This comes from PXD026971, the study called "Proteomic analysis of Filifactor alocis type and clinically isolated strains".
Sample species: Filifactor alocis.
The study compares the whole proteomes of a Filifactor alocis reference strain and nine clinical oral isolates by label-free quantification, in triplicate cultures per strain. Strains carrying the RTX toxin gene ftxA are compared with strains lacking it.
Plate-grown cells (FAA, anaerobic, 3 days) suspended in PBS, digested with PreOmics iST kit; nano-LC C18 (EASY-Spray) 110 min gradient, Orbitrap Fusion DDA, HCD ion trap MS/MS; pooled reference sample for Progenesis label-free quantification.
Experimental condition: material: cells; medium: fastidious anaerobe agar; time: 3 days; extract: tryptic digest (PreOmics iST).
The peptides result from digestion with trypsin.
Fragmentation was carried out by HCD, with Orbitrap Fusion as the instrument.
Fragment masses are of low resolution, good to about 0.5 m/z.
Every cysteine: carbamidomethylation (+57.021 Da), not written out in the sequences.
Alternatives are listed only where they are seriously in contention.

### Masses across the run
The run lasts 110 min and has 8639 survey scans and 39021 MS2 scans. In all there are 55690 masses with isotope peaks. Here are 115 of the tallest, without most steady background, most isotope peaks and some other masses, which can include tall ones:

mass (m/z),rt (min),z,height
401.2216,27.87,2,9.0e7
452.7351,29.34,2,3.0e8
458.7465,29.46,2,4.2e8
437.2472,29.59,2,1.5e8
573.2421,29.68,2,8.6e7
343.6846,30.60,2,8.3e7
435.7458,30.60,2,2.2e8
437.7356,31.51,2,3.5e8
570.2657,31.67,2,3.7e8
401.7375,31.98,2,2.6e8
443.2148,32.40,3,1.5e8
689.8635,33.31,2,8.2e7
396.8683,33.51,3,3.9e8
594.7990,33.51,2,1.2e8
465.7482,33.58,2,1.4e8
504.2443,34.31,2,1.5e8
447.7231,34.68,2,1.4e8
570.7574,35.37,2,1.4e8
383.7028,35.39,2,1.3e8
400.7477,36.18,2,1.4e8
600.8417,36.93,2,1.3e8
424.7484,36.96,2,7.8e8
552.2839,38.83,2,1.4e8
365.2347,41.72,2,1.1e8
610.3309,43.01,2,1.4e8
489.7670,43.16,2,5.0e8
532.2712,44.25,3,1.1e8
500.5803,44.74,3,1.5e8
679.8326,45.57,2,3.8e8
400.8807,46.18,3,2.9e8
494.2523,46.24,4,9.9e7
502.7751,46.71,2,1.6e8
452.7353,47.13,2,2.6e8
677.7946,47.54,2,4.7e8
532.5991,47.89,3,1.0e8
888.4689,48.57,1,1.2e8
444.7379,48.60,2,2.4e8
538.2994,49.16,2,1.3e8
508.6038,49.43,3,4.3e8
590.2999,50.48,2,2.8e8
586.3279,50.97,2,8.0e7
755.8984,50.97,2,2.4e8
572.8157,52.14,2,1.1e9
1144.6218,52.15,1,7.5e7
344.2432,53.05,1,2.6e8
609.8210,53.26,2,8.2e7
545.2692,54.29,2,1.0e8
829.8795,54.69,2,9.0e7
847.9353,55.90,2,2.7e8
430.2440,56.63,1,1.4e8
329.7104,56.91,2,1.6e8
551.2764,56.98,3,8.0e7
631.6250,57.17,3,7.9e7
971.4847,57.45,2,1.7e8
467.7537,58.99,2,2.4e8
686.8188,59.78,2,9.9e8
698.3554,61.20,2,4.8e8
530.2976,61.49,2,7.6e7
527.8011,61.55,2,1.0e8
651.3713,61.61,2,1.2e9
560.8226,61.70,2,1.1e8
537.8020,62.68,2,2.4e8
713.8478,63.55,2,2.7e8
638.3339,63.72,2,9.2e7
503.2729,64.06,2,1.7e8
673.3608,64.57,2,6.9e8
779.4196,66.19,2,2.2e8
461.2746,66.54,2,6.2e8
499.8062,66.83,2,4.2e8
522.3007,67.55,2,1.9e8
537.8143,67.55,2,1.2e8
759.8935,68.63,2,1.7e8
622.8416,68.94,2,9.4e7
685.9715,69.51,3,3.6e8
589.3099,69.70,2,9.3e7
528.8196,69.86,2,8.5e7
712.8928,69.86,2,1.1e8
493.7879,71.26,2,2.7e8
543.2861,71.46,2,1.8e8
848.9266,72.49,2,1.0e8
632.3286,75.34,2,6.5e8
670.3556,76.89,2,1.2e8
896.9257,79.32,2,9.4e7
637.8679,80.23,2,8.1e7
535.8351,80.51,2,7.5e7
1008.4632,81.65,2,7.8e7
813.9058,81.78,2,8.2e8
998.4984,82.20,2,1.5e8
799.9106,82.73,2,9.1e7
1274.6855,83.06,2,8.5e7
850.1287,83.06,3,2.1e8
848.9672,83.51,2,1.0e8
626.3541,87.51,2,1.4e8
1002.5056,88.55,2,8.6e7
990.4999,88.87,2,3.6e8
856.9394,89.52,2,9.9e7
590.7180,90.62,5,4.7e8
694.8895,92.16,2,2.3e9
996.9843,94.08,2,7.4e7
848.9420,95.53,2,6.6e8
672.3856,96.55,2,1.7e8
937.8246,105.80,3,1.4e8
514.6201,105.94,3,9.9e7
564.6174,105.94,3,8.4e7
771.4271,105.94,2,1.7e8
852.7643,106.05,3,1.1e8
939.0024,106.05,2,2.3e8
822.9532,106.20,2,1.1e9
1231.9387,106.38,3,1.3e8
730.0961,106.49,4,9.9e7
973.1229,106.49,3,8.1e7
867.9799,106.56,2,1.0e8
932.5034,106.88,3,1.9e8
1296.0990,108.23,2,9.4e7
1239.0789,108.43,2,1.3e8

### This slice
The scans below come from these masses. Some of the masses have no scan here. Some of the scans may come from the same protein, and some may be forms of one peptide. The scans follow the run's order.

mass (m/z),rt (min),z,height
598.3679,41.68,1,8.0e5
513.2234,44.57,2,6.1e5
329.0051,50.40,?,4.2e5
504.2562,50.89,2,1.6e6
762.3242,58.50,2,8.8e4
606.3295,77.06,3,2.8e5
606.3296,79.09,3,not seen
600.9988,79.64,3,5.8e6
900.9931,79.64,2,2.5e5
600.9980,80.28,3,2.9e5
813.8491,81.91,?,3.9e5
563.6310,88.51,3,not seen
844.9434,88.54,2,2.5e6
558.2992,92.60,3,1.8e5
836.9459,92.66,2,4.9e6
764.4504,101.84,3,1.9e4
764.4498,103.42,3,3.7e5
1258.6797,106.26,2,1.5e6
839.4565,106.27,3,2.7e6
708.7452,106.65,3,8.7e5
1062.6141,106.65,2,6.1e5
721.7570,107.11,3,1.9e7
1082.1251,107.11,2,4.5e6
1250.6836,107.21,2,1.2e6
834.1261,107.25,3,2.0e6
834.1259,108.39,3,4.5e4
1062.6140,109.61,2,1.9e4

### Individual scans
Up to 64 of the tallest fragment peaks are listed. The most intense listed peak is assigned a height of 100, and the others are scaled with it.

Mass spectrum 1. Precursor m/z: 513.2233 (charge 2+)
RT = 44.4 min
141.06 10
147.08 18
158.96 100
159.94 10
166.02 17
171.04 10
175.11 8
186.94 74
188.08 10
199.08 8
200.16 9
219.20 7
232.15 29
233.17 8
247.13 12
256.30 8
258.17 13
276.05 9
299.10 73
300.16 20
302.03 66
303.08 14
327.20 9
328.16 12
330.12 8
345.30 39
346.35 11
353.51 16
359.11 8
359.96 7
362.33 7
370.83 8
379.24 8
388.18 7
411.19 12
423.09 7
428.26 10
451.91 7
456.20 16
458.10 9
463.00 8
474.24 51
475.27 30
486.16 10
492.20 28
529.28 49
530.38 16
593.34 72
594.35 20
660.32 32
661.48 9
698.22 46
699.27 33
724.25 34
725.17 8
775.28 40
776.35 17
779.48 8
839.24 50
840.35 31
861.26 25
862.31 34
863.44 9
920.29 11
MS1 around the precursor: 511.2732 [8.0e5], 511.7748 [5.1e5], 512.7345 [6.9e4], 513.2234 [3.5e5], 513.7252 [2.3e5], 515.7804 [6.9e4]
Shortlist: {"DADMTM[+15.9949]LGR": "99%"}
Source protein: Chaperonin GroEL (groEL, D6GT67)
Interpreted peaks: 158.96 a2, 186.94 b2, 593.34 y5, 302.03 b3, 839.24 y7, 345.30 y3, 724.25 y6, 840.35 y7 M+1, 232.15 y2, 492.20 y4, 594.35 y5 M+1, 328.16 y3-NH3, 327.20 y3-H2O, 175.11 y1, 725.17 y6 M+1

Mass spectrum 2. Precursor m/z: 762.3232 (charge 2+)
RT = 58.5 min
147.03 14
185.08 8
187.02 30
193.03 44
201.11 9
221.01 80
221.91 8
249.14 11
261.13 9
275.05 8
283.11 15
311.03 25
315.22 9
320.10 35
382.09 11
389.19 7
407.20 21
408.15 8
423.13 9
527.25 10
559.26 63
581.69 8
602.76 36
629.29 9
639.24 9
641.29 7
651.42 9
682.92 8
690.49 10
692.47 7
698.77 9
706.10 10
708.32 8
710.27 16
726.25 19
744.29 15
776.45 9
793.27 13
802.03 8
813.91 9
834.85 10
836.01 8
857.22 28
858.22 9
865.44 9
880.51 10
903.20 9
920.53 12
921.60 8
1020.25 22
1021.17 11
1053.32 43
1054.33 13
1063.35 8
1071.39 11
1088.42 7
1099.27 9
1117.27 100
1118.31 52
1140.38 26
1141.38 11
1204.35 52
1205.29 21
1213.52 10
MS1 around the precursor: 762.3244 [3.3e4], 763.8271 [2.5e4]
Shortlist: {"GYVSPYMSTDM[+15.9949]EK": "98%"}
Source protein: Chaperonin GroEL (groEL, D6GT67)
Interpreted peaks: 1117.27 y9, 221.01 b2, 559.26 y9++, 1204.35 y10, 1118.31 y9 M+1, 193.03 a2, 602.76 y10++, 320.10 b3, 857.22 y7, 1020.25 y8, 407.20 b4, 1205.29 y10 M+1, 726.25 y6, 147.03 y1, 1021.17 y8 M+1, 639.24 y5, 858.22 y7 M+1, 423.13 y3, 708.32 y6-H2O, 389.19 b4-H2O

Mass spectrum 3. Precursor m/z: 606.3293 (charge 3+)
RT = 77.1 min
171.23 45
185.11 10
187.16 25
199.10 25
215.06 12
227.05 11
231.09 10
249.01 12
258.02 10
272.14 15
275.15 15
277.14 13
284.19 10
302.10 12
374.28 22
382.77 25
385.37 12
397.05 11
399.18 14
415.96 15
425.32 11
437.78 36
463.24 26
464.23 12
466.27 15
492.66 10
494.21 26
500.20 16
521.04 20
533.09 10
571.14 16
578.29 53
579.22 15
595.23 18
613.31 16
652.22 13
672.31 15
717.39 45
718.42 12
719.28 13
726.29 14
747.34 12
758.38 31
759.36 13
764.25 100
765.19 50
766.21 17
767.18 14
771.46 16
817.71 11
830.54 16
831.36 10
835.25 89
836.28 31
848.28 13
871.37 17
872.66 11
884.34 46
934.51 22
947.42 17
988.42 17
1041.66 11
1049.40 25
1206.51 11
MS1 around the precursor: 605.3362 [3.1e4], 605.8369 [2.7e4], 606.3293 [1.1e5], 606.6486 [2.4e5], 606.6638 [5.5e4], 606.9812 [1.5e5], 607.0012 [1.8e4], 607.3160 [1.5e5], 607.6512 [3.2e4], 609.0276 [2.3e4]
Shortlist: {"M[+15.9949]EANLSDPLILITDKK": "99%"}
Source protein: Chaperonin GroEL (groEL, D6GT67)
Interpreted peaks: 835.25 y15++, 578.29 y10++, 717.39 y6, 437.78 b8++, 494.21 b9++, 521.04 y9++, 830.54 y7, 275.15 y2, 415.96 y7++, 277.14 b2, 249.01 a2, 718.42 y6 M+1, 831.36 y7 M+1

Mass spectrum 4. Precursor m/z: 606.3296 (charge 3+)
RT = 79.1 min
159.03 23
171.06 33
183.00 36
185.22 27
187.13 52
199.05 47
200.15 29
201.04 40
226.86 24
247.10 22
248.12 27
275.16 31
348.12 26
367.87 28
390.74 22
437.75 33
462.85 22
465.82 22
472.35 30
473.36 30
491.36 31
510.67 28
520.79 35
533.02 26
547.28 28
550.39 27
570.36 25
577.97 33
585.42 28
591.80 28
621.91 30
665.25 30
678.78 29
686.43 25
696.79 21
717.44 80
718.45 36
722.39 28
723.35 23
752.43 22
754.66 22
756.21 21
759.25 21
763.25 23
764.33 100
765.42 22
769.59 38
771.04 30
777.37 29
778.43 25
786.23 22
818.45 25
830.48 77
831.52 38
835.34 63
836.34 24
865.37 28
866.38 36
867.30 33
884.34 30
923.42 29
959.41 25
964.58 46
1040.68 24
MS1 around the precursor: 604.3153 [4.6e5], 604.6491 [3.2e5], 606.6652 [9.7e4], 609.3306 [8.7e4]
Same precursor as scan 3, but 2 min later. The peaks in common include that scan's b8++, y2, y6, y7, y9++ and y15++.
Shortlist: {"M[+15.9949]EANLSDPLILITDKK": "99%"}
Source protein: Chaperonin GroEL (groEL, D6GT67)
Interpreted peaks: 717.44 y6, 830.48 y7, 835.34 y15++, 831.52 y7 M+1, 718.45 y6 M+1, 520.79 y9++, 437.75 b8++, 275.16 y2, 491.36 y4, 472.35 y8++, 771.04 y14++, 621.91 y11++, 678.78 y12++, 777.37 b7, 547.28 a5, 348.12 b3, 1040.68 y9, 759.25 b7-H2O

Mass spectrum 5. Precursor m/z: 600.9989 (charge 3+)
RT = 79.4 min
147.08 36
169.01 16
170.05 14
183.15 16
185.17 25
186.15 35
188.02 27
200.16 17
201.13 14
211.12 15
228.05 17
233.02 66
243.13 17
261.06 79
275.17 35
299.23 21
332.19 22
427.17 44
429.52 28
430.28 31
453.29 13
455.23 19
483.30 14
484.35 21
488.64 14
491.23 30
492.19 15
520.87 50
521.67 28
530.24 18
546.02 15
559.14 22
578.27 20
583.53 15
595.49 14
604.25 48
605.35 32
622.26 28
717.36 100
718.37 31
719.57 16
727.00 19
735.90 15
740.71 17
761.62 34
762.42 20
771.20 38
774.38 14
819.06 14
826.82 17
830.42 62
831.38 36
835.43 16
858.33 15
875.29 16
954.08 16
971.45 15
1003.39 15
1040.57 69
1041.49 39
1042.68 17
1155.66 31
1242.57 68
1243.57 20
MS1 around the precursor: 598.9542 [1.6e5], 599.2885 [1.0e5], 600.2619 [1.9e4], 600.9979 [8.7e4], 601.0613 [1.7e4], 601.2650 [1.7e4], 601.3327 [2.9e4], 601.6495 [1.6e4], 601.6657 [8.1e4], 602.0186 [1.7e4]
Compared with scan 3, this peptide measures about 15.99 Da lighter. Shared peaks include that scan's y2, y6, y7, y9++, y10++ and y15++. Shifted by that mass, divided by the ion's charge: that scan's b2 to 261.06, b8++ to 429.52.
Shortlist: {"MEANLSDPLILITDKK": "99%"}
Source protein: Chaperonin GroEL (groEL, D6GT67)
Interpreted peaks: 717.36 y6, 261.06 b2, 1040.57 y9, 1242.57 y11, 233.02 a2, 830.42 y7, 520.87 y9++, 604.25 y5, 1041.49 y9 M+1, 771.20 y14++, 831.38 y7 M+1, 147.08 y1, 275.17 y2, 718.37 y6 M+1, 1155.66 y10, 491.23 y4, 622.26 y11++, 429.52 b8++, 332.19 b3, 559.14 b5, 1243.57 y11 M+1, 578.27 y10++, 243.13 b2-H2O, 835.43 y15++, 858.33 b8, 971.45 b9, 735.90 y13++, 819.06 b15-H2O++

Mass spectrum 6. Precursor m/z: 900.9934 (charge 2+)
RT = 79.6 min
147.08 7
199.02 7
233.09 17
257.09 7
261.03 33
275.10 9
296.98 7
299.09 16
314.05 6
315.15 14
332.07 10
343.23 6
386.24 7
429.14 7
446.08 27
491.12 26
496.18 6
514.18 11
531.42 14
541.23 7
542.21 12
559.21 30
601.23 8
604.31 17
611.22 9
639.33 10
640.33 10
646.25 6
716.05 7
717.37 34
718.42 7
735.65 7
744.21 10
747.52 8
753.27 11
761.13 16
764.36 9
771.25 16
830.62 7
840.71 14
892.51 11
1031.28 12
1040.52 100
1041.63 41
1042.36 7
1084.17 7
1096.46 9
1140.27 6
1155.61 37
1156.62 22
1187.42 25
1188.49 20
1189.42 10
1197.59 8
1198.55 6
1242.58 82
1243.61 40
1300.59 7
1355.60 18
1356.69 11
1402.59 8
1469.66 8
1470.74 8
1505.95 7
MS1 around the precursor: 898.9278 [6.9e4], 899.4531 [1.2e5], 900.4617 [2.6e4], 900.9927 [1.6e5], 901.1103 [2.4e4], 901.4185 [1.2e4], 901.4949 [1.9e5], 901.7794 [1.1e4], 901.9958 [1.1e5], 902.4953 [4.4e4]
The same neutral mass as scan 5, at another charge and at about the same time. Shared peaks include that scan's y4, y5, y6, y7, y9, y10, y11 and y13++.
Shortlist: {"MEANLSDPLILITDKK": "99%"}
Source protein: Chaperonin GroEL (groEL, D6GT67)
Interpreted peaks: 1040.52 y9, 1242.58 y11, 1041.63 y9 M+1, 1243.61 y11 M+1, 1155.61 y10, 717.37 y6, 261.03 b2, 559.21 b5, 446.08 b4, 491.12 y4, 1156.62 y10 M+1, 1355.60 y12, 604.31 y5, 233.09 a2, 761.13 b7, 542.21 b5-NH3, 1356.69 y12 M+1, 332.07 b3, 744.21 b7-NH3, 275.10 y2, 1469.66 y13, 1197.59 b11, 1470.74 y13 M+1, 429.14 b4-NH3, 147.08 y1, 718.42 y6 M+1, 735.65 y13++, 830.62 y7, 541.23 b5-H2O, 257.09 y2-H2O, 646.25 b6, 314.05 b3-H2O, 1198.55 b11 M+1

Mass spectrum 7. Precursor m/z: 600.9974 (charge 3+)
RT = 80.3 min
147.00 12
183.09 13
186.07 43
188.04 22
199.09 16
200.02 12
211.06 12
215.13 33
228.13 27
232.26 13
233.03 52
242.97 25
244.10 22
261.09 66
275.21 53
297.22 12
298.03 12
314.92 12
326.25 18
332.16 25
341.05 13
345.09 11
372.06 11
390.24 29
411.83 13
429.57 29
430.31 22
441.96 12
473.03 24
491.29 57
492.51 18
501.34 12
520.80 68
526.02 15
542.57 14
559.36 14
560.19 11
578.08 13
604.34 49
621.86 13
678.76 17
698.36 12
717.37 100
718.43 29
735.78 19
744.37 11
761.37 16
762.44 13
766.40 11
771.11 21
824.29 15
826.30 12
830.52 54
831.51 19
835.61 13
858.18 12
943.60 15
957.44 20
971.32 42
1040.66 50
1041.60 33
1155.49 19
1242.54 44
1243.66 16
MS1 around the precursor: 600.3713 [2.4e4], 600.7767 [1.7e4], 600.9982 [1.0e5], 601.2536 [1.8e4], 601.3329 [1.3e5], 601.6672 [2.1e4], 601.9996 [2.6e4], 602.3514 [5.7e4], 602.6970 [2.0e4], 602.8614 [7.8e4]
The same neutral mass as scan 6, at another charge. The peaks in common include that scan's b7, y1, y2, y4, y5, y6, y7 and y9.
Shortlist: {"MEANLSDPLILITDKK": "99%"}
Source protein: Chaperonin GroEL (groEL, D6GT67)
Interpreted peaks: 717.37 y6, 520.80 y9++, 261.09 b2, 491.29 y4, 830.52 y7, 275.21 y2, 233.03 a2, 1040.66 y9, 604.34 y5, 971.32 b9, 1041.60 y9 M+1, 390.24 y3, 718.43 y6 M+1, 429.57 b8++, 332.16 b3, 242.97 b2-H2O, 771.11 y14++, 831.51 y7 M+1, 761.37 b7, 943.60 y8, 559.36 b5, 835.61 y15++, 621.86 y11++, 147.00 y1

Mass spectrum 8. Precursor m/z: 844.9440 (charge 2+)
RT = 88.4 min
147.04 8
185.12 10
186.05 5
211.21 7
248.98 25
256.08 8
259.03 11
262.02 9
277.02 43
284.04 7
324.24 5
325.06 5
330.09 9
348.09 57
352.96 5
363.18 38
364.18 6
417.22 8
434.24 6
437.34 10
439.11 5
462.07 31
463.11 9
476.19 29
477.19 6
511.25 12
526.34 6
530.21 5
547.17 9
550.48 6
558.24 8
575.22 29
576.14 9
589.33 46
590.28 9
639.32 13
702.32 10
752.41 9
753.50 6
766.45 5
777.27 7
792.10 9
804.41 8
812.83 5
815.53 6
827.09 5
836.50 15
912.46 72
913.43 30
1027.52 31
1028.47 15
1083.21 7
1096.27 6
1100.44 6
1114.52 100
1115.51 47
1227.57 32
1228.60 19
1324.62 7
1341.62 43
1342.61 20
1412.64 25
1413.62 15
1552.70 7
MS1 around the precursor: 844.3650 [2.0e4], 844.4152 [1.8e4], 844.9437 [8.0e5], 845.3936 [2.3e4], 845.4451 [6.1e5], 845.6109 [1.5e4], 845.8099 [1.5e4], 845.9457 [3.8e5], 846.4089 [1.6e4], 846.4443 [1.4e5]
Against scan 3, this peptide measures about 128.09 Da lighter. The peaks in common include scan 3's b2. Shifted by that mass: scan 3's y2 to 147.04 (y1 here), y6 to 589.33 (y5 here), y7 to 702.32 (y6 here).
Shortlist: {"M[+15.9949]EANLSDPLILITDK": "99%"}
Source protein: Chaperonin GroEL (groEL, D6GT67)
Interpreted peaks: 1114.52 y10, 912.46 y8, 348.09 b3, 1115.51 y10 M+1, 589.33 y5, 277.02 b2, 1341.62 y12, 363.18 y3, 1227.57 y11, 462.07 b4, 1027.52 y9, 913.43 y8 M+1, 575.22 b5, 476.19 y4, 248.98 a2, 1412.64 y13, 1342.61 y12 M+1, 1228.60 y11 M+1, 1413.62 y13 M+1, 1028.47 y9 M+1, 259.03 b2-H2O, 702.32 y6, 590.28 y5 M+1, 547.17 a5, 330.09 b3-H2O, 463.11 b4 M+1, 262.02 y2, 576.14 b5 M+1, 147.04 y1, 558.24 b5-NH3, 777.27 b7, 1324.62 y12-NH3, 364.18 y3 M+1, 477.19 y4 M+1, 1100.44 b10, 815.53 y7

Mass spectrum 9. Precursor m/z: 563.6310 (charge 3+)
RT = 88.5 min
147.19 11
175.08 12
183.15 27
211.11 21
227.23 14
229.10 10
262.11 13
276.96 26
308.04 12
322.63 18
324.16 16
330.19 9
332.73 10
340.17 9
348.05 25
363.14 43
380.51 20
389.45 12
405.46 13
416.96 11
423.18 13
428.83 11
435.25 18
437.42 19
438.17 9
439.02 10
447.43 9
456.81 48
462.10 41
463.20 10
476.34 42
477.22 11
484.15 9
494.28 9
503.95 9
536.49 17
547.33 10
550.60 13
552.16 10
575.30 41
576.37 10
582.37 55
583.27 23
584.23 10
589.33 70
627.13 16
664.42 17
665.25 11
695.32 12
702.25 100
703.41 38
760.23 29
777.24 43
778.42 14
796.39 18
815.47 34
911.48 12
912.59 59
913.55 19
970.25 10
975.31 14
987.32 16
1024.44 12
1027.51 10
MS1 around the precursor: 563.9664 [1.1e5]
Same neutral mass as scan 8, at another charge and at about the same time. Recurring here: that scan's y2, y3, y4, y5, y6, y7, y8 and y9.
Shortlist: {"M[+15.9949]EANLSDPLILITDK": "99%"}
Source protein: Chaperonin GroEL (groEL, D6GT67)
Interpreted peaks: 702.25 y6, 589.33 y5, 912.59 y8, 456.81 y8++, 777.24 b7, 363.14 y3, 476.34 y4, 462.10 b4, 575.30 b5, 703.41 y6 M+1, 815.47 y7, 276.96 b2, 348.05 b3, 913.55 y8 M+1, 987.32 b9, 778.42 b7 M+1, 262.11 y2, 428.83 b8-H2O++, 477.22 y4 M+1, 147.19 y1, 463.20 b4 M+1, 576.37 b5 M+1, 1027.51 y9, 438.17 b8++, 494.28 b9++

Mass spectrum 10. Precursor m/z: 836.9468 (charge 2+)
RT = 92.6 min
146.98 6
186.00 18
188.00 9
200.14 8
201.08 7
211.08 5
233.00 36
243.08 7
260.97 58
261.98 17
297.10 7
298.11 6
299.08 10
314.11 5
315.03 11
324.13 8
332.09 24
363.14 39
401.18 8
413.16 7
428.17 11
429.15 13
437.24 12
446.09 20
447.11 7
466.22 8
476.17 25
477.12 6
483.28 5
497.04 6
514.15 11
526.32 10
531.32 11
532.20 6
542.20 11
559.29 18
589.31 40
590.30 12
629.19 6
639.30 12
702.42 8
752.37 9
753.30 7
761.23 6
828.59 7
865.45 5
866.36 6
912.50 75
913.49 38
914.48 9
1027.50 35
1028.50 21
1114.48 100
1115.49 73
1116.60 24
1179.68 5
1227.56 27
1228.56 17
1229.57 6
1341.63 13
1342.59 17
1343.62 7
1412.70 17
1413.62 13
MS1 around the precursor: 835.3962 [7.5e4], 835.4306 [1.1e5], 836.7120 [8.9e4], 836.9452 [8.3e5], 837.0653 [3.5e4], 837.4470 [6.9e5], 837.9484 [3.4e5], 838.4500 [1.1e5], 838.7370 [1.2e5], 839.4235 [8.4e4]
Compared with scan 9, the neutral mass is about 15.99 Da lighter. Recurring here: scan 9's y1, y3, y4, y5, y6, y8 and y9. Moved by the same mass: scan 9's b2 to 260.97, b3 to 332.09, b4 to 446.09, b5 to 559.29, b7 to 761.23.
Shortlist: {"MEANLSDPLILITDK": "99%"}
Source protein: Chaperonin GroEL (groEL, D6GT67)
Interpreted peaks: 1114.48 y10, 912.50 y8, 1115.49 y10 M+1, 260.97 b2, 589.31 y5, 363.14 y3, 913.49 y8 M+1, 233.00 a2, 1027.50 y9, 1227.56 y11, 476.17 y4, 332.09 b3, 1028.50 y9 M+1, 446.09 b4, 559.29 b5, 1228.56 y11 M+1, 1412.70 y13, 429.15 b4-NH3, 1413.62 y13 M+1, 1341.63 y12, 590.30 y5 M+1, 514.15 y9++, 542.20 b5-NH3, 315.03 b3-NH3, 428.17 b4-H2O, 702.42 y6, 447.11 b4 M+1, 243.08 b2-H2O, 629.19 b6-NH3, 146.98 y1, 477.12 y4 M+1, 761.23 b7, 314.11 b3-H2O

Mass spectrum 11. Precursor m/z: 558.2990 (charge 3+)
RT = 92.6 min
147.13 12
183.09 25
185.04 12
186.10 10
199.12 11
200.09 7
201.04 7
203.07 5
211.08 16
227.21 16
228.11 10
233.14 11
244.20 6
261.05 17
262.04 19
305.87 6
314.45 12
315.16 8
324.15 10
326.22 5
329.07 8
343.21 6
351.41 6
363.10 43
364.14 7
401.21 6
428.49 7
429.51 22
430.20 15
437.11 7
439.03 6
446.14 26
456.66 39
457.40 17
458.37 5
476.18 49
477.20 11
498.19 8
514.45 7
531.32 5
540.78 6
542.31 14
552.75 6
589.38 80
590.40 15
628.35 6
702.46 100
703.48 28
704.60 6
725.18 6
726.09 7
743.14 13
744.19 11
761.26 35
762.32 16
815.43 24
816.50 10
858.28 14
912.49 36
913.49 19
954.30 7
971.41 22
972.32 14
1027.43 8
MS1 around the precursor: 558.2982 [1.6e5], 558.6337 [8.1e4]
The same neutral mass as scan 10, at another charge and at about the same time. Recurring here: that scan's y1, y3, y4, y5, y6, y8, y9 and y9++.
Shortlist: {"MEANLSDPLILITDK": "99%"}
Source protein: Chaperonin GroEL (groEL, D6GT67)
Interpreted peaks: 702.46 y6, 589.38 y5, 476.18 y4, 363.10 y3, 456.66 y8++, 912.49 y8, 761.26 b7, 703.48 y6 M+1, 446.14 b4, 815.43 y7, 429.51 b8++, 971.41 b9, 913.49 y8 M+1, 262.04 y2, 261.05 b2, 762.32 b7 M+1, 590.40 y5 M+1, 972.32 b9 M+1, 858.28 b8, 147.13 y1, 477.20 y4 M+1, 816.50 y7 M+1, 1027.43 y9, 514.45 y9++, 364.14 y3 M+1

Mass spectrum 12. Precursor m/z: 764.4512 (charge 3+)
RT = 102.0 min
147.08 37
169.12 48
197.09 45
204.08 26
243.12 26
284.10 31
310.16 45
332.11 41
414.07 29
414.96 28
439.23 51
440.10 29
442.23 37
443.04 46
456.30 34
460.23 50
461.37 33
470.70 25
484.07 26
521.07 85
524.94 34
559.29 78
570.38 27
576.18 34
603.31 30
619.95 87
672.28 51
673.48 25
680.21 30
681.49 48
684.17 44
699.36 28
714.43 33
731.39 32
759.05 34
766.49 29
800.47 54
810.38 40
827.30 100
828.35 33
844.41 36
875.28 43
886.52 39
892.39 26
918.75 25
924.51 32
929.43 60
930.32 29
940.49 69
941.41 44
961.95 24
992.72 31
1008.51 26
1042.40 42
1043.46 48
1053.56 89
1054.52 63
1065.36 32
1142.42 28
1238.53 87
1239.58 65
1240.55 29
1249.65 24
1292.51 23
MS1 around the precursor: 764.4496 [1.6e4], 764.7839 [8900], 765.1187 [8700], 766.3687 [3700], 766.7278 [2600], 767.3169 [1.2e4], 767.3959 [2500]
Shortlist: {"KITNIQEILPVLEQIVQQGK": "99%"}
Source protein: Chaperonin GroEL (groEL, D6GT67)
Interpreted peaks: 827.30 b7, 1053.56 b9, 1238.53 y11, 619.95 y11++, 559.29 y5, 940.49 b8, 1239.58 y11 M+1, 1054.52 b9 M+1, 929.43 y8, 800.47 y7, 439.23 b4-H2O, 672.28 y6, 460.23 y4, 941.41 b8 M+1, 1042.40 y9, 332.11 y3, 810.38 b14++, 147.08 y1, 576.18 b10++, 828.35 b7 M+1, 414.07 b7++, 930.32 y8 M+1, 570.38 b5, 204.08 y2, 470.70 b8++, 673.48 y6 M+1, 1249.65 b11

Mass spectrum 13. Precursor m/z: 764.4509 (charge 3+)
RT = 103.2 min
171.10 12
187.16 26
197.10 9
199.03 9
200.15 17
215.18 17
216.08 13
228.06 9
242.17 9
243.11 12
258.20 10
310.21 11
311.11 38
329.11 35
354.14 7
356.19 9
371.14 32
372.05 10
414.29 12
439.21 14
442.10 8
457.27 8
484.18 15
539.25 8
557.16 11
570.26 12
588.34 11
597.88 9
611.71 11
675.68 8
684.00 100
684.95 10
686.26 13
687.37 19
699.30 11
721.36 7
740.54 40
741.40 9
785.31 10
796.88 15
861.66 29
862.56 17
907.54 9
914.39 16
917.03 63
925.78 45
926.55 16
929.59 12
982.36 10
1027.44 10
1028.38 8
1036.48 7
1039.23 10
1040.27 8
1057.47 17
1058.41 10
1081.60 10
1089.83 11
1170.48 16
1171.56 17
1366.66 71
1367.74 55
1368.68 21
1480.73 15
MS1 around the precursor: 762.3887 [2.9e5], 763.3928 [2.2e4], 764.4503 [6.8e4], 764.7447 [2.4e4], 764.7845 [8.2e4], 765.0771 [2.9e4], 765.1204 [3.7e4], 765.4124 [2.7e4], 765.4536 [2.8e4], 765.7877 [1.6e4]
Shortlist: {"ITNIQEILPVLEQIVQQGKK": "98%"}
Source protein: Chaperonin GroEL (groEL, D6GT67)
Interpreted peaks: 684.00 y12++, 1366.66 y12, 1367.74 y12 M+1, 925.78 y16++, 740.54 y13++, 311.11 b3-H2O, 329.11 b3, 861.66 y15++, 187.16 a2, 687.37 y6, 215.18 b2, 1057.47 y9, 1170.48 y10, 796.88 y14++, 570.26 b5, 414.29 a4, 588.34 y5, 1089.83 y19++, 699.30 b6, 982.36 y17++, 1058.41 y9 M+1, 258.20 y2-NH3, 1039.23 y18++, 197.10 b2-H2O, 907.54 b8-H2O or b16-H2O++, 442.10 b4 or y4-H2O

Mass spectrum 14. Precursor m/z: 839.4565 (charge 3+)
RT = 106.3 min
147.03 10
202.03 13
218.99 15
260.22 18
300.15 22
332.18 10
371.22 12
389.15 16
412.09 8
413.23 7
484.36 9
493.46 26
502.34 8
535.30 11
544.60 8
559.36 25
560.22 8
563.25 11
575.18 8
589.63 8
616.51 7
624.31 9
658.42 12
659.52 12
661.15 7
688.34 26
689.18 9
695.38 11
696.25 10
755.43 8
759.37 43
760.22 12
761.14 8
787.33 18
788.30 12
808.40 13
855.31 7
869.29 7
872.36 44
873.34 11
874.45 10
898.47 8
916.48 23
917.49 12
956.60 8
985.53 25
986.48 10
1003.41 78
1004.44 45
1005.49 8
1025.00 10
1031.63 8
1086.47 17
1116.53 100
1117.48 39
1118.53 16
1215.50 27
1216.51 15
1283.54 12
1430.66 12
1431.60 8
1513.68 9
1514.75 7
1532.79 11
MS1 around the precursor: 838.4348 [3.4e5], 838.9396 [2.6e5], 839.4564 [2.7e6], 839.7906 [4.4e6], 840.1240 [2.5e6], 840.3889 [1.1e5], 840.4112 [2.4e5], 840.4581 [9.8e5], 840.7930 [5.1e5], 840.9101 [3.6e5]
Shortlist: {"AM[+15.9949]LQDIAILTGGTVISEEVGLELK": "99%"}
Source protein: Chaperonin GroEL (groEL, D6GT67)
Interpreted peaks: 1116.53 y10, 1003.41 y9, 1004.44 y9 M+1, 872.36 b8, 759.37 b7, 1117.48 y10 M+1, 1215.50 y11, 688.34 b6, 985.53 b9, 559.36 y5, 916.48 y8, 787.33 y7, 260.22 y2, 1086.47 b10, 389.15 y3, 1216.51 y11 M+1, 218.99 b2, 1430.66 y14, 760.22 b7 M+1, 658.42 y6, 1283.54 b13-H2O, 371.22 y3-H2O or b7-H2O++, 917.49 y8 M+1, 873.34 b8 M+1, 332.18 b3, 986.48 b9 M+1, 147.03 y1, 1513.68 b15 or y15-H2O, 689.18 b6 M+1, 560.22 y5 M+1, 1431.60 y14 M+1, 898.47 y8-H2O, 575.18 b5, 855.31 b8-NH3

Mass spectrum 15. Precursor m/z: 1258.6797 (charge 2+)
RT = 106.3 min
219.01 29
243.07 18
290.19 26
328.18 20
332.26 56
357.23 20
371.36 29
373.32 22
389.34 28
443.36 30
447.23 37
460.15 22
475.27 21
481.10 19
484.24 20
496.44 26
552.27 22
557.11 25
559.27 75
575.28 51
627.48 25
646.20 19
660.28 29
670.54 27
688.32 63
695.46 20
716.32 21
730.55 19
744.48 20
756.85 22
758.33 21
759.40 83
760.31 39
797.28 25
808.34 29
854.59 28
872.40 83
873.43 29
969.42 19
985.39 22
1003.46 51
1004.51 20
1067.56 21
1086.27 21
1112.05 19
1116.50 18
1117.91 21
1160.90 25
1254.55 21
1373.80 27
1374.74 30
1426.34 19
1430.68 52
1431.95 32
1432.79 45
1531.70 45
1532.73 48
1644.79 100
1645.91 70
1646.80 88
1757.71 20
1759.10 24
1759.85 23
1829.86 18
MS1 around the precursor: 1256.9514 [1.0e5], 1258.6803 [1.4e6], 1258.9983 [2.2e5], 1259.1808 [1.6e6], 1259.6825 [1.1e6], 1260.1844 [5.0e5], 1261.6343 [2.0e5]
The same neutral mass as scan 14, at another charge and at about the same time. Recurring here: that scan's b7, b8, b9, y3, y5, y9, y10 and y14.
Shortlist: {"AM[+15.9949]LQDIAILTGGTVISEEVGLELK": "99%"}
Source protein: Chaperonin GroEL (groEL, D6GT67)
Interpreted peaks: 1644.79 y16, 759.40 b7, 872.40 b8, 559.27 y5, 1645.91 y16 M+1, 688.32 b6, 332.26 b3, 1430.68 y14, 1003.46 y9, 575.28 b5, 1532.73 y15 M+1, 1531.70 y15, 760.31 b7 M+1, 660.28 a6, 219.01 b2, 873.43 b8 M+1, 389.34 y3, 1373.80 y13, 557.11 b5-H2O, 460.15 b4, 985.39 b9, 716.32 y14++, 484.24 y4-H2O, 1004.51 y9 M+1, 1116.50 y10, 243.07 y2-NH3

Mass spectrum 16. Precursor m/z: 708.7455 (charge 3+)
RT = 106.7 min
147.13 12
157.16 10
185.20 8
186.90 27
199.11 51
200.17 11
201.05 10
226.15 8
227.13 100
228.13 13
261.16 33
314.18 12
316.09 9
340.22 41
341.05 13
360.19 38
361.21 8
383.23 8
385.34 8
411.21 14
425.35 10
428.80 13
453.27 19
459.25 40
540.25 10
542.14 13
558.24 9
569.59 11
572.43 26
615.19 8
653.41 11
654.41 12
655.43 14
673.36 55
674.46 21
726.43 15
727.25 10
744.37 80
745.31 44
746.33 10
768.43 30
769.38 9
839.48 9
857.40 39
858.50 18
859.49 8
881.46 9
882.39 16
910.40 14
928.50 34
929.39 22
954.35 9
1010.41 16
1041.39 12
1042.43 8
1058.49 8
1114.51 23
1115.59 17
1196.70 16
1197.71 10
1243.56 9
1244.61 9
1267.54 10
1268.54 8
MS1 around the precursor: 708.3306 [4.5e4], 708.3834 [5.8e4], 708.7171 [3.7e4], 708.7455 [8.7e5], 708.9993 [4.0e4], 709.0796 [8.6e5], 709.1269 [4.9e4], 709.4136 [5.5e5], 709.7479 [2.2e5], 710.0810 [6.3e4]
Shortlist: {"LLIIAEDIEGEALATLVVNK": "99%"}
Source protein: Chaperonin GroEL (groEL, D6GT67)
Interpreted peaks: 227.13 b2, 744.37 y7, 673.36 y6, 199.11 a2, 745.31 y7 M+1, 340.22 b3, 459.25 y4, 857.40 y8, 360.19 y3, 928.50 y9, 261.16 y2, 768.43 b7, 572.43 y5, 1114.51 y11, 929.39 y9 M+1, 674.46 y6 M+1, 453.27 b4, 858.50 y8 M+1, 1115.59 y11 M+1, 1196.70 b11, 1010.41 b9, 726.43 b14++ or y7-H2O, 147.13 y1, 653.41 b6, 1197.71 b11 M+1, 1267.54 b12, 839.48 y8-H2O, 881.46 b8, 1243.56 y12, 558.24 y11++, 769.38 b7 M+1, 1268.54 b12 M+1, 361.21 y3 M+1

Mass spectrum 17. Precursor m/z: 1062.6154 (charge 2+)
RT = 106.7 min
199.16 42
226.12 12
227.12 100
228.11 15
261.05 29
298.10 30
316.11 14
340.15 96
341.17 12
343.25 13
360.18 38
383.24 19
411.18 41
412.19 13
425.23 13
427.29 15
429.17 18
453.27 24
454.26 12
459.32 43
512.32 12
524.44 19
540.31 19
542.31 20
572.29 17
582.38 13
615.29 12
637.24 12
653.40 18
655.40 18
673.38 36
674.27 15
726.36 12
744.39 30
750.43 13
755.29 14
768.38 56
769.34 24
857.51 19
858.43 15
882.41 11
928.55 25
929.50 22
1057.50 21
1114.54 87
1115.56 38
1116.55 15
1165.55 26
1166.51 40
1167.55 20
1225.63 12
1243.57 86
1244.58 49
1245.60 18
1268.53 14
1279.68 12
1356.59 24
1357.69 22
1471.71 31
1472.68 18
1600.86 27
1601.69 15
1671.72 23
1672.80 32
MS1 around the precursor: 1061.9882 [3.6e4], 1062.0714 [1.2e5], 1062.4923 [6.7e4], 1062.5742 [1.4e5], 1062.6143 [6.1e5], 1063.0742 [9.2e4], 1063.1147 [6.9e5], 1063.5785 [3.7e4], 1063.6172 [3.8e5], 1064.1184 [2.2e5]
The same neutral mass as scan 16, at another charge and at about the same time. Recurring here: that scan's y4, y5, y6, y7, y8, y9, y11 and y12.
Shortlist: {"LLIIAEDIEGEALATLVVNK": "99%"}
Source protein: Chaperonin GroEL (groEL, D6GT67)
Interpreted peaks: 227.12 b2, 340.15 b3, 1114.54 y11, 1243.57 y12, 768.38 b7, 1244.58 y12 M+1, 459.32 y4, 199.16 a2, 360.18 y3, 1115.56 y11 M+1, 673.38 y6, 1471.71 y14, 744.39 y7, 261.05 y2, 1600.86 y15, 928.55 y9, 1356.59 y13, 453.27 b4, 769.34 b7 M+1, 1671.72 y16, 1357.69 y13 M+1, 1057.50 y10, 524.44 b5, 857.51 y8, 653.40 b6, 1472.68 y14 M+1, 655.40 y6-H2O, 572.29 y5, 1601.69 y15 M+1, 674.27 y6 M+1, 425.23 a4, 750.43 b7-H2O, 1225.63 y12-H2O, 726.36 y7-H2O

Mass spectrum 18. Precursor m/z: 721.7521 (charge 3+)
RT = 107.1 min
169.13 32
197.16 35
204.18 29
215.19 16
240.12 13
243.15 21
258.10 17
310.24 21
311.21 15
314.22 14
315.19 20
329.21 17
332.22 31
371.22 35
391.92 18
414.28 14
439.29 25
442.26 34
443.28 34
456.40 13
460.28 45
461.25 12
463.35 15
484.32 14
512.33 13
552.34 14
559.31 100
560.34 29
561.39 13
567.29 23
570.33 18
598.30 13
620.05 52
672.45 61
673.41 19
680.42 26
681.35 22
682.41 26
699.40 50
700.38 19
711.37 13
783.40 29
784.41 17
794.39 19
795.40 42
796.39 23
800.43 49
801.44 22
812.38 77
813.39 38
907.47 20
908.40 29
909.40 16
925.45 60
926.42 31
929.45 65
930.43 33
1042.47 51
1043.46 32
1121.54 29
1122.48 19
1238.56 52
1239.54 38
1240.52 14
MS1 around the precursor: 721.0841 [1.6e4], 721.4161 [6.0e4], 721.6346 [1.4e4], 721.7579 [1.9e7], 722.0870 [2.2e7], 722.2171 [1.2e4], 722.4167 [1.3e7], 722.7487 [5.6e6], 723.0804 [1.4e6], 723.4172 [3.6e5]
Relative to scan 13, the neutral mass is about 128.10 Da lighter. The peaks in common include that scan's b2, b3, b5 and b6. Moved by the same mass: that scan's y5 to 460.28 (y4 here), y6 to 559.31 (y5 here), y9 to 929.45 (y8 here), y10 to 1042.47 (y9 here), y12 to 1238.56 (y11 here).
Shortlist: {"ITNIQEILPVLEQIVQQGK": "99%"}
Source protein: Chaperonin GroEL (groEL, D6GT67)
Interpreted peaks: 559.31 y5, 812.38 b7, 929.45 y8, 672.45 y6, 925.45 b8, 620.05 y11++, 1238.56 y11, 1042.47 y9, 699.40 b6, 800.43 y7, 460.28 y4, 795.40 b7-NH3, 1239.54 y11 M+1, 813.39 b7 M+1, 197.16 b2-H2O, 442.26 b4, 930.43 y8 M+1, 1043.46 y9 M+1, 926.42 b8 M+1, 332.22 y3, 783.40 y7-NH3, 204.18 y2, 560.34 y5 M+1, 1121.54 b10, 682.41 b12++ or b6-NH3, 796.39 b7-NH3 M+1, 801.44 y7 M+1, 907.47 b8-H2O or b16-H2O++, 315.19 y3-NH3, 794.39 b7-H2O, 700.38 b6 M+1, 673.41 y6 M+1, 1122.48 b10 M+1, 570.33 b5, 329.21 b3, 784.41 y7-NH3 M+1, 215.19 b2, 552.34 b5-H2O or b10-H2O++, 314.22 y3-H2O, 414.28 a4, 461.25 y4 M+1

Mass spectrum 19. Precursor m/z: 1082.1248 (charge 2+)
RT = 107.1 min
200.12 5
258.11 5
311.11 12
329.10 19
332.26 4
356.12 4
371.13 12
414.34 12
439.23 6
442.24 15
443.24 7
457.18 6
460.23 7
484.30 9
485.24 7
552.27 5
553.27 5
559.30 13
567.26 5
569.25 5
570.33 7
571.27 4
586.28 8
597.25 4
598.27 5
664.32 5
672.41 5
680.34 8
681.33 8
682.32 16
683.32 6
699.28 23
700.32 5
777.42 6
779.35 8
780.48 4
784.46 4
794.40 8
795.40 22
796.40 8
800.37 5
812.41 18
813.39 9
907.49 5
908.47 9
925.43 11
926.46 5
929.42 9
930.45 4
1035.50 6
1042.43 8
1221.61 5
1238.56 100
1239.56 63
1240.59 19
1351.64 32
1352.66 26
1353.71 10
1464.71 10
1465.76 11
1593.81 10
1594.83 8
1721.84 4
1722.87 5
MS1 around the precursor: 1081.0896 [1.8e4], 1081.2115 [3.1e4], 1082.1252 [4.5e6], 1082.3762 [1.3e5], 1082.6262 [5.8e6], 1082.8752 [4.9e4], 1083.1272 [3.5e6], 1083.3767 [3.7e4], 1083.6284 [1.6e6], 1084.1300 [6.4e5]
Same neutral mass as scan 18, in a different charge state and at about the same time. Recurring here: that scan's y3, y4, y5, y6, y7, y8, y9 and y11.
Shortlist: {"ITNIQEILPVLEQIVQQGK": "99%"}
Source protein: Chaperonin GroEL (groEL, D6GT67)
Interpreted peaks: 1238.56 y11, 1239.56 y11 M+1, 1351.64 y12, 1352.66 y12 M+1, 699.28 b6, 795.40 b7-NH3, 329.10 b3, 812.41 b7, 682.32 b6-NH3, 442.24 b4, 559.30 y5, 414.34 a4, 311.11 b3-H2O, 925.43 b8, 1465.76 y13 M+1, 1464.71 y13, 1593.81 y14, 929.42 y8, 908.47 b8-NH3, 813.39 b7 M+1, 794.40 b7-H2O, 1042.43 y9, 796.40 b7-NH3 M+1, 1594.83 y14 M+1, 570.33 b5, 460.23 y4, 683.32 b6-NH3 M+1, 1722.87 y15 M+1, 800.37 y7, 907.49 b8-H2O, 553.27 b5-NH3, 552.27 b5-H2O, 700.32 b6 M+1, 672.41 y6, 926.46 b8 M+1, 1221.61 y11-NH3, 1721.84 y15, 332.26 y3, 930.45 y8 M+1, 784.46 a7

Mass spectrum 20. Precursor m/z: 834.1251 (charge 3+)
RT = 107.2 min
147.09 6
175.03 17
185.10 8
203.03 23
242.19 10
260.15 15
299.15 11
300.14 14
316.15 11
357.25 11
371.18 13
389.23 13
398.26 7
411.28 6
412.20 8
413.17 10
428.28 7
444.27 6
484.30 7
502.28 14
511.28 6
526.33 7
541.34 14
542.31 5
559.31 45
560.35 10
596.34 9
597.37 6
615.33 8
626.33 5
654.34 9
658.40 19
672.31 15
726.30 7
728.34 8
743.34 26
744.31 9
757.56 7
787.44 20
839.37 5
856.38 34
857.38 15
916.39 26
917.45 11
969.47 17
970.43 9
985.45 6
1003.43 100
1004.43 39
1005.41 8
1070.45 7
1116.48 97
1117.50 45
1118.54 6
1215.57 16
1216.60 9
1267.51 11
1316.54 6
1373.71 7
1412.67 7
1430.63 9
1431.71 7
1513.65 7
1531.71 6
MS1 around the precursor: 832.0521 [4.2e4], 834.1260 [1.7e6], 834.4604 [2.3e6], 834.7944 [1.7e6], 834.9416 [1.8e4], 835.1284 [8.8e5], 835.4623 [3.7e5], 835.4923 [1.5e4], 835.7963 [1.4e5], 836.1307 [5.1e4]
Relative to scan 15, this peptide measures about 15.99 Da lighter. Shared peaks include scan 15's y3, y5, y9, y10, y13, y14 and y15. Moved by the same mass: that scan's b2 to 203.03, b3 to 316.15, b4 to 444.27, b6 to 672.31, b7 to 743.34.
Shortlist: {"AMLQDIAILTGGTVISEEVGLELK": "99%"}
Source protein: Chaperonin GroEL (groEL, D6GT67)
Interpreted peaks: 1003.43 y9, 1116.48 y10, 559.31 y5, 1117.50 y10 M+1, 1004.43 y9 M+1, 856.38 b8, 743.34 b7, 916.39 y8, 203.03 b2, 787.44 y7, 658.40 y6, 969.47 b9, 175.03 a2, 1215.57 y11, 672.31 b6, 260.15 y2, 541.34 y5-H2O, 502.28 y4, 389.23 y3, 371.18 y3-H2O, 917.45 y8 M+1, 316.15 b3, 299.15 b3-NH3, 560.35 y5 M+1, 242.19 y2-H2O, 1216.60 y11 M+1, 744.31 b7 M+1, 970.43 b9 M+1, 1430.63 y14, 654.34 b6-H2O, 185.10 b2-H2O, 484.30 y4-H2O, 1373.71 y13, 726.30 b7-NH3, 1431.71 y14 M+1, 1070.45 b10, 1412.67 y14-H2O, 757.56 y15-H2O++, 147.09 y1, 985.45 y9-H2O, 444.27 b4, 1531.71 y15, 839.37 b8-NH3

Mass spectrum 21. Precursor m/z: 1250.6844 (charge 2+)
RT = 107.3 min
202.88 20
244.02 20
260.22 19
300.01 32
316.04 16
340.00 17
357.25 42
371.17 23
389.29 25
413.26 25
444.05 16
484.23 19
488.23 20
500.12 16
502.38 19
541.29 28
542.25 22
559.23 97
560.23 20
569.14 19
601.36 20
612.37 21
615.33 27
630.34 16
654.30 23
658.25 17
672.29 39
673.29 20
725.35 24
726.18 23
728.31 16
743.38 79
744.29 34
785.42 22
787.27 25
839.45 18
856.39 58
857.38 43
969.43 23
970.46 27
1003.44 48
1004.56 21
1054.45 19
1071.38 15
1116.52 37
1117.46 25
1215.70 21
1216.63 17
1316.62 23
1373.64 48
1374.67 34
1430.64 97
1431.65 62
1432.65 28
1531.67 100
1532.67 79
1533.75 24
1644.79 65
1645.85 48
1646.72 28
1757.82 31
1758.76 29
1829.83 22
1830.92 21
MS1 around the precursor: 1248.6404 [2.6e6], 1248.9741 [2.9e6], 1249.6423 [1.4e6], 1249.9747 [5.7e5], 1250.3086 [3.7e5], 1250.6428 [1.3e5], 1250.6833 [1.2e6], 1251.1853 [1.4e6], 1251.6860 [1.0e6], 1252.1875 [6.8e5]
The same neutral mass as scan 20, at another charge and at about the same time. The peaks in common include that scan's y6, y7, y9, y10, y11, y13, y14 and y15.
Shortlist: {"AMLQDIAILTGGTVISEEVGLELK": "98%"}
Source protein: Chaperonin GroEL (groEL, D6GT67)
Interpreted peaks: 1531.67 y15, 1430.64 y14, 559.23 y5, 743.38 b7, 1532.67 y15 M+1, 1644.79 y16, 1431.65 y14 M+1, 856.39 b8, 1003.44 y9, 1373.64 y13, 1645.85 y16 M+1, 672.29 b6, 1116.52 y10, 744.29 b7 M+1, 1374.67 y13 M+1, 1757.82 y17, 1758.76 y17 M+1, 541.29 y5-H2O or b5-H2O, 389.29 y3, 1117.46 y10 M+1, 787.27 y7, 725.35 b7-H2O, 654.30 b6-H2O, 969.43 b9, 371.17 y3-H2O, 1316.62 y12, 1215.70 y11, 1004.56 y9 M+1, 673.29 b6 M+1, 560.23 y5 M+1, 202.88 b2, 484.23 y4-H2O, 502.38 y4, 260.22 y2, 839.45 b8-NH3, 658.25 y6, 1216.63 y11 M+1, 444.05 b4, 316.04 b3

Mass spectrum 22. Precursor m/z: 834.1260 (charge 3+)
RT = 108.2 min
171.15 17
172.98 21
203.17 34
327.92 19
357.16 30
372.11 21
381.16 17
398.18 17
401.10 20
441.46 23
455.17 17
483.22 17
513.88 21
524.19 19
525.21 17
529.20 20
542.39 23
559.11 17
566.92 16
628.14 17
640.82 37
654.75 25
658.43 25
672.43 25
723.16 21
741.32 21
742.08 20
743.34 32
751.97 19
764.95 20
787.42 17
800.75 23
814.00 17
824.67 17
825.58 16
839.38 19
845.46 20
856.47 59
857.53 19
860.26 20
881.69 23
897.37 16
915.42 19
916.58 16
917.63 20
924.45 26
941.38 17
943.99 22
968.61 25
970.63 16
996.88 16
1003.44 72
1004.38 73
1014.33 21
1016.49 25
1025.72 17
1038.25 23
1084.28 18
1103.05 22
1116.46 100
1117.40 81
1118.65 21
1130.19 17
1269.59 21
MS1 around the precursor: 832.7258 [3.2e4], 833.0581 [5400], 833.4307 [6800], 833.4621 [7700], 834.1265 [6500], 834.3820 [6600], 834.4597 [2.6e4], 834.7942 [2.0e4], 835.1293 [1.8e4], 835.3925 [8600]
Same neutral mass as scan 21, in a different charge state. Shared peaks include that scan's b2, b6, b7, b8, y6, y7, y9 and y10.
Shortlist: {"AMLQDIAILTGGTVISEEVGLELK": "90%"}
Source protein: Chaperonin GroEL (groEL, D6GT67)
Interpreted peaks: 1116.46 y10, 1117.40 y10 M+1, 1003.44 y9, 856.47 b8, 203.17 b2, 743.34 b7, 658.43 y6, 672.43 b6, 542.39 y5-NH3 or b5-NH3, 915.42 y18++, 839.38 b8-NH3, 787.42 y7

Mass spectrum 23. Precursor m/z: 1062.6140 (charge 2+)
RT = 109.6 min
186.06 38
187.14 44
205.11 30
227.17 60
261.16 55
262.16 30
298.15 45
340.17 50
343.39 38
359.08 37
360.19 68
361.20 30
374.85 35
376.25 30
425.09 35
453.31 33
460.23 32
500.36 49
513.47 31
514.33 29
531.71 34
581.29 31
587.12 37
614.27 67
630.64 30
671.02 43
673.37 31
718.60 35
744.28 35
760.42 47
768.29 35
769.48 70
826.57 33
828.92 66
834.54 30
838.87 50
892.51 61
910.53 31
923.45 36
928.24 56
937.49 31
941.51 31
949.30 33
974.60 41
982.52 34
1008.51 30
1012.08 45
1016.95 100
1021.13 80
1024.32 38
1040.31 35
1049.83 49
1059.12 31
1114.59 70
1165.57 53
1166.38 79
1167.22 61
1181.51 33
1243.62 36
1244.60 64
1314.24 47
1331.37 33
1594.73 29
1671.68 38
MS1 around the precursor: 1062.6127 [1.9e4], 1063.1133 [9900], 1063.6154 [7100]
The same neutral mass as scan 16, in a different charge state, but 3 min later. Shared peaks include that scan's b4, b7, y2, y3, y6, y7, y11 and y12.
Shortlist: {"LLIIAEDIEGEALATLVVNK": "99%"}
Source protein: Chaperonin GroEL (groEL, D6GT67)
Interpreted peaks: 1114.59 y11, 360.19 y3, 227.17 b2, 261.16 y2, 340.17 b3, 1243.62 y12, 768.29 b7, 744.28 y7, 453.31 b4, 673.37 y6

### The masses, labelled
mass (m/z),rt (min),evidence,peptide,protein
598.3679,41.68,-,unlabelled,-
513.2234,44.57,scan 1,DADMTM[+15.9949]LGR,groEL
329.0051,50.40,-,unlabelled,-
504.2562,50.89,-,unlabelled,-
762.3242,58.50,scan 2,GYVSPYMSTDM[+15.9949]EK,groEL
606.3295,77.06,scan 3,M[+15.9949]EANLSDPLILITDKK,groEL
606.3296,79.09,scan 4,M[+15.9949]EANLSDPLILITDKK,groEL
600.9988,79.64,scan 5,MEANLSDPLILITDKK,groEL
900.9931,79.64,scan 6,MEANLSDPLILITDKK,groEL
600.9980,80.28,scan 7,MEANLSDPLILITDKK,groEL
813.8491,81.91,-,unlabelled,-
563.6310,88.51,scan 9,M[+15.9949]EANLSDPLILITDK,groEL
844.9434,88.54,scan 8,M[+15.9949]EANLSDPLILITDK,groEL
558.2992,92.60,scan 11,MEANLSDPLILITDK,groEL
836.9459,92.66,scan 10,MEANLSDPLILITDK,groEL
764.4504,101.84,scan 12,KITNIQEILPVLEQIVQQGK,groEL
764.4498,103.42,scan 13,ITNIQEILPVLEQIVQQGKK,groEL
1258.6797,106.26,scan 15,AM[+15.9949]LQDIAILTGGTVISEEVGLELK,groEL
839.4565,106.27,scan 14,AM[+15.9949]LQDIAILTGGTVISEEVGLELK,groEL
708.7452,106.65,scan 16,LLIIAEDIEGEALATLVVNK,groEL
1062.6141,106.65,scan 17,LLIIAEDIEGEALATLVVNK,groEL
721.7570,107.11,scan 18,ITNIQEILPVLEQIVQQGK,groEL
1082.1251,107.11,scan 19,ITNIQEILPVLEQIVQQGK,groEL
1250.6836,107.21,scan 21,AMLQDIAILTGGTVISEEVGLELK,groEL
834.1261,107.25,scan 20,AMLQDIAILTGGTVISEEVGLELK,groEL
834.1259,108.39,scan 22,AMLQDIAILTGGTVISEEVGLELK,groEL
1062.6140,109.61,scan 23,LLIIAEDIEGEALATLVVNK,groEL

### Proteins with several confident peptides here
- Scans 1, 2, 3, 4, 5, 6, 7, 8, 9, 10, 11, 12, 13, 14, 15, 16, 17, 18, 19, 20, 21, 22 and 23: 9 peptides of Chaperonin GroEL (groEL, D6GT67). These scans cover residues 196-264 and 285-317 of its 540 residues.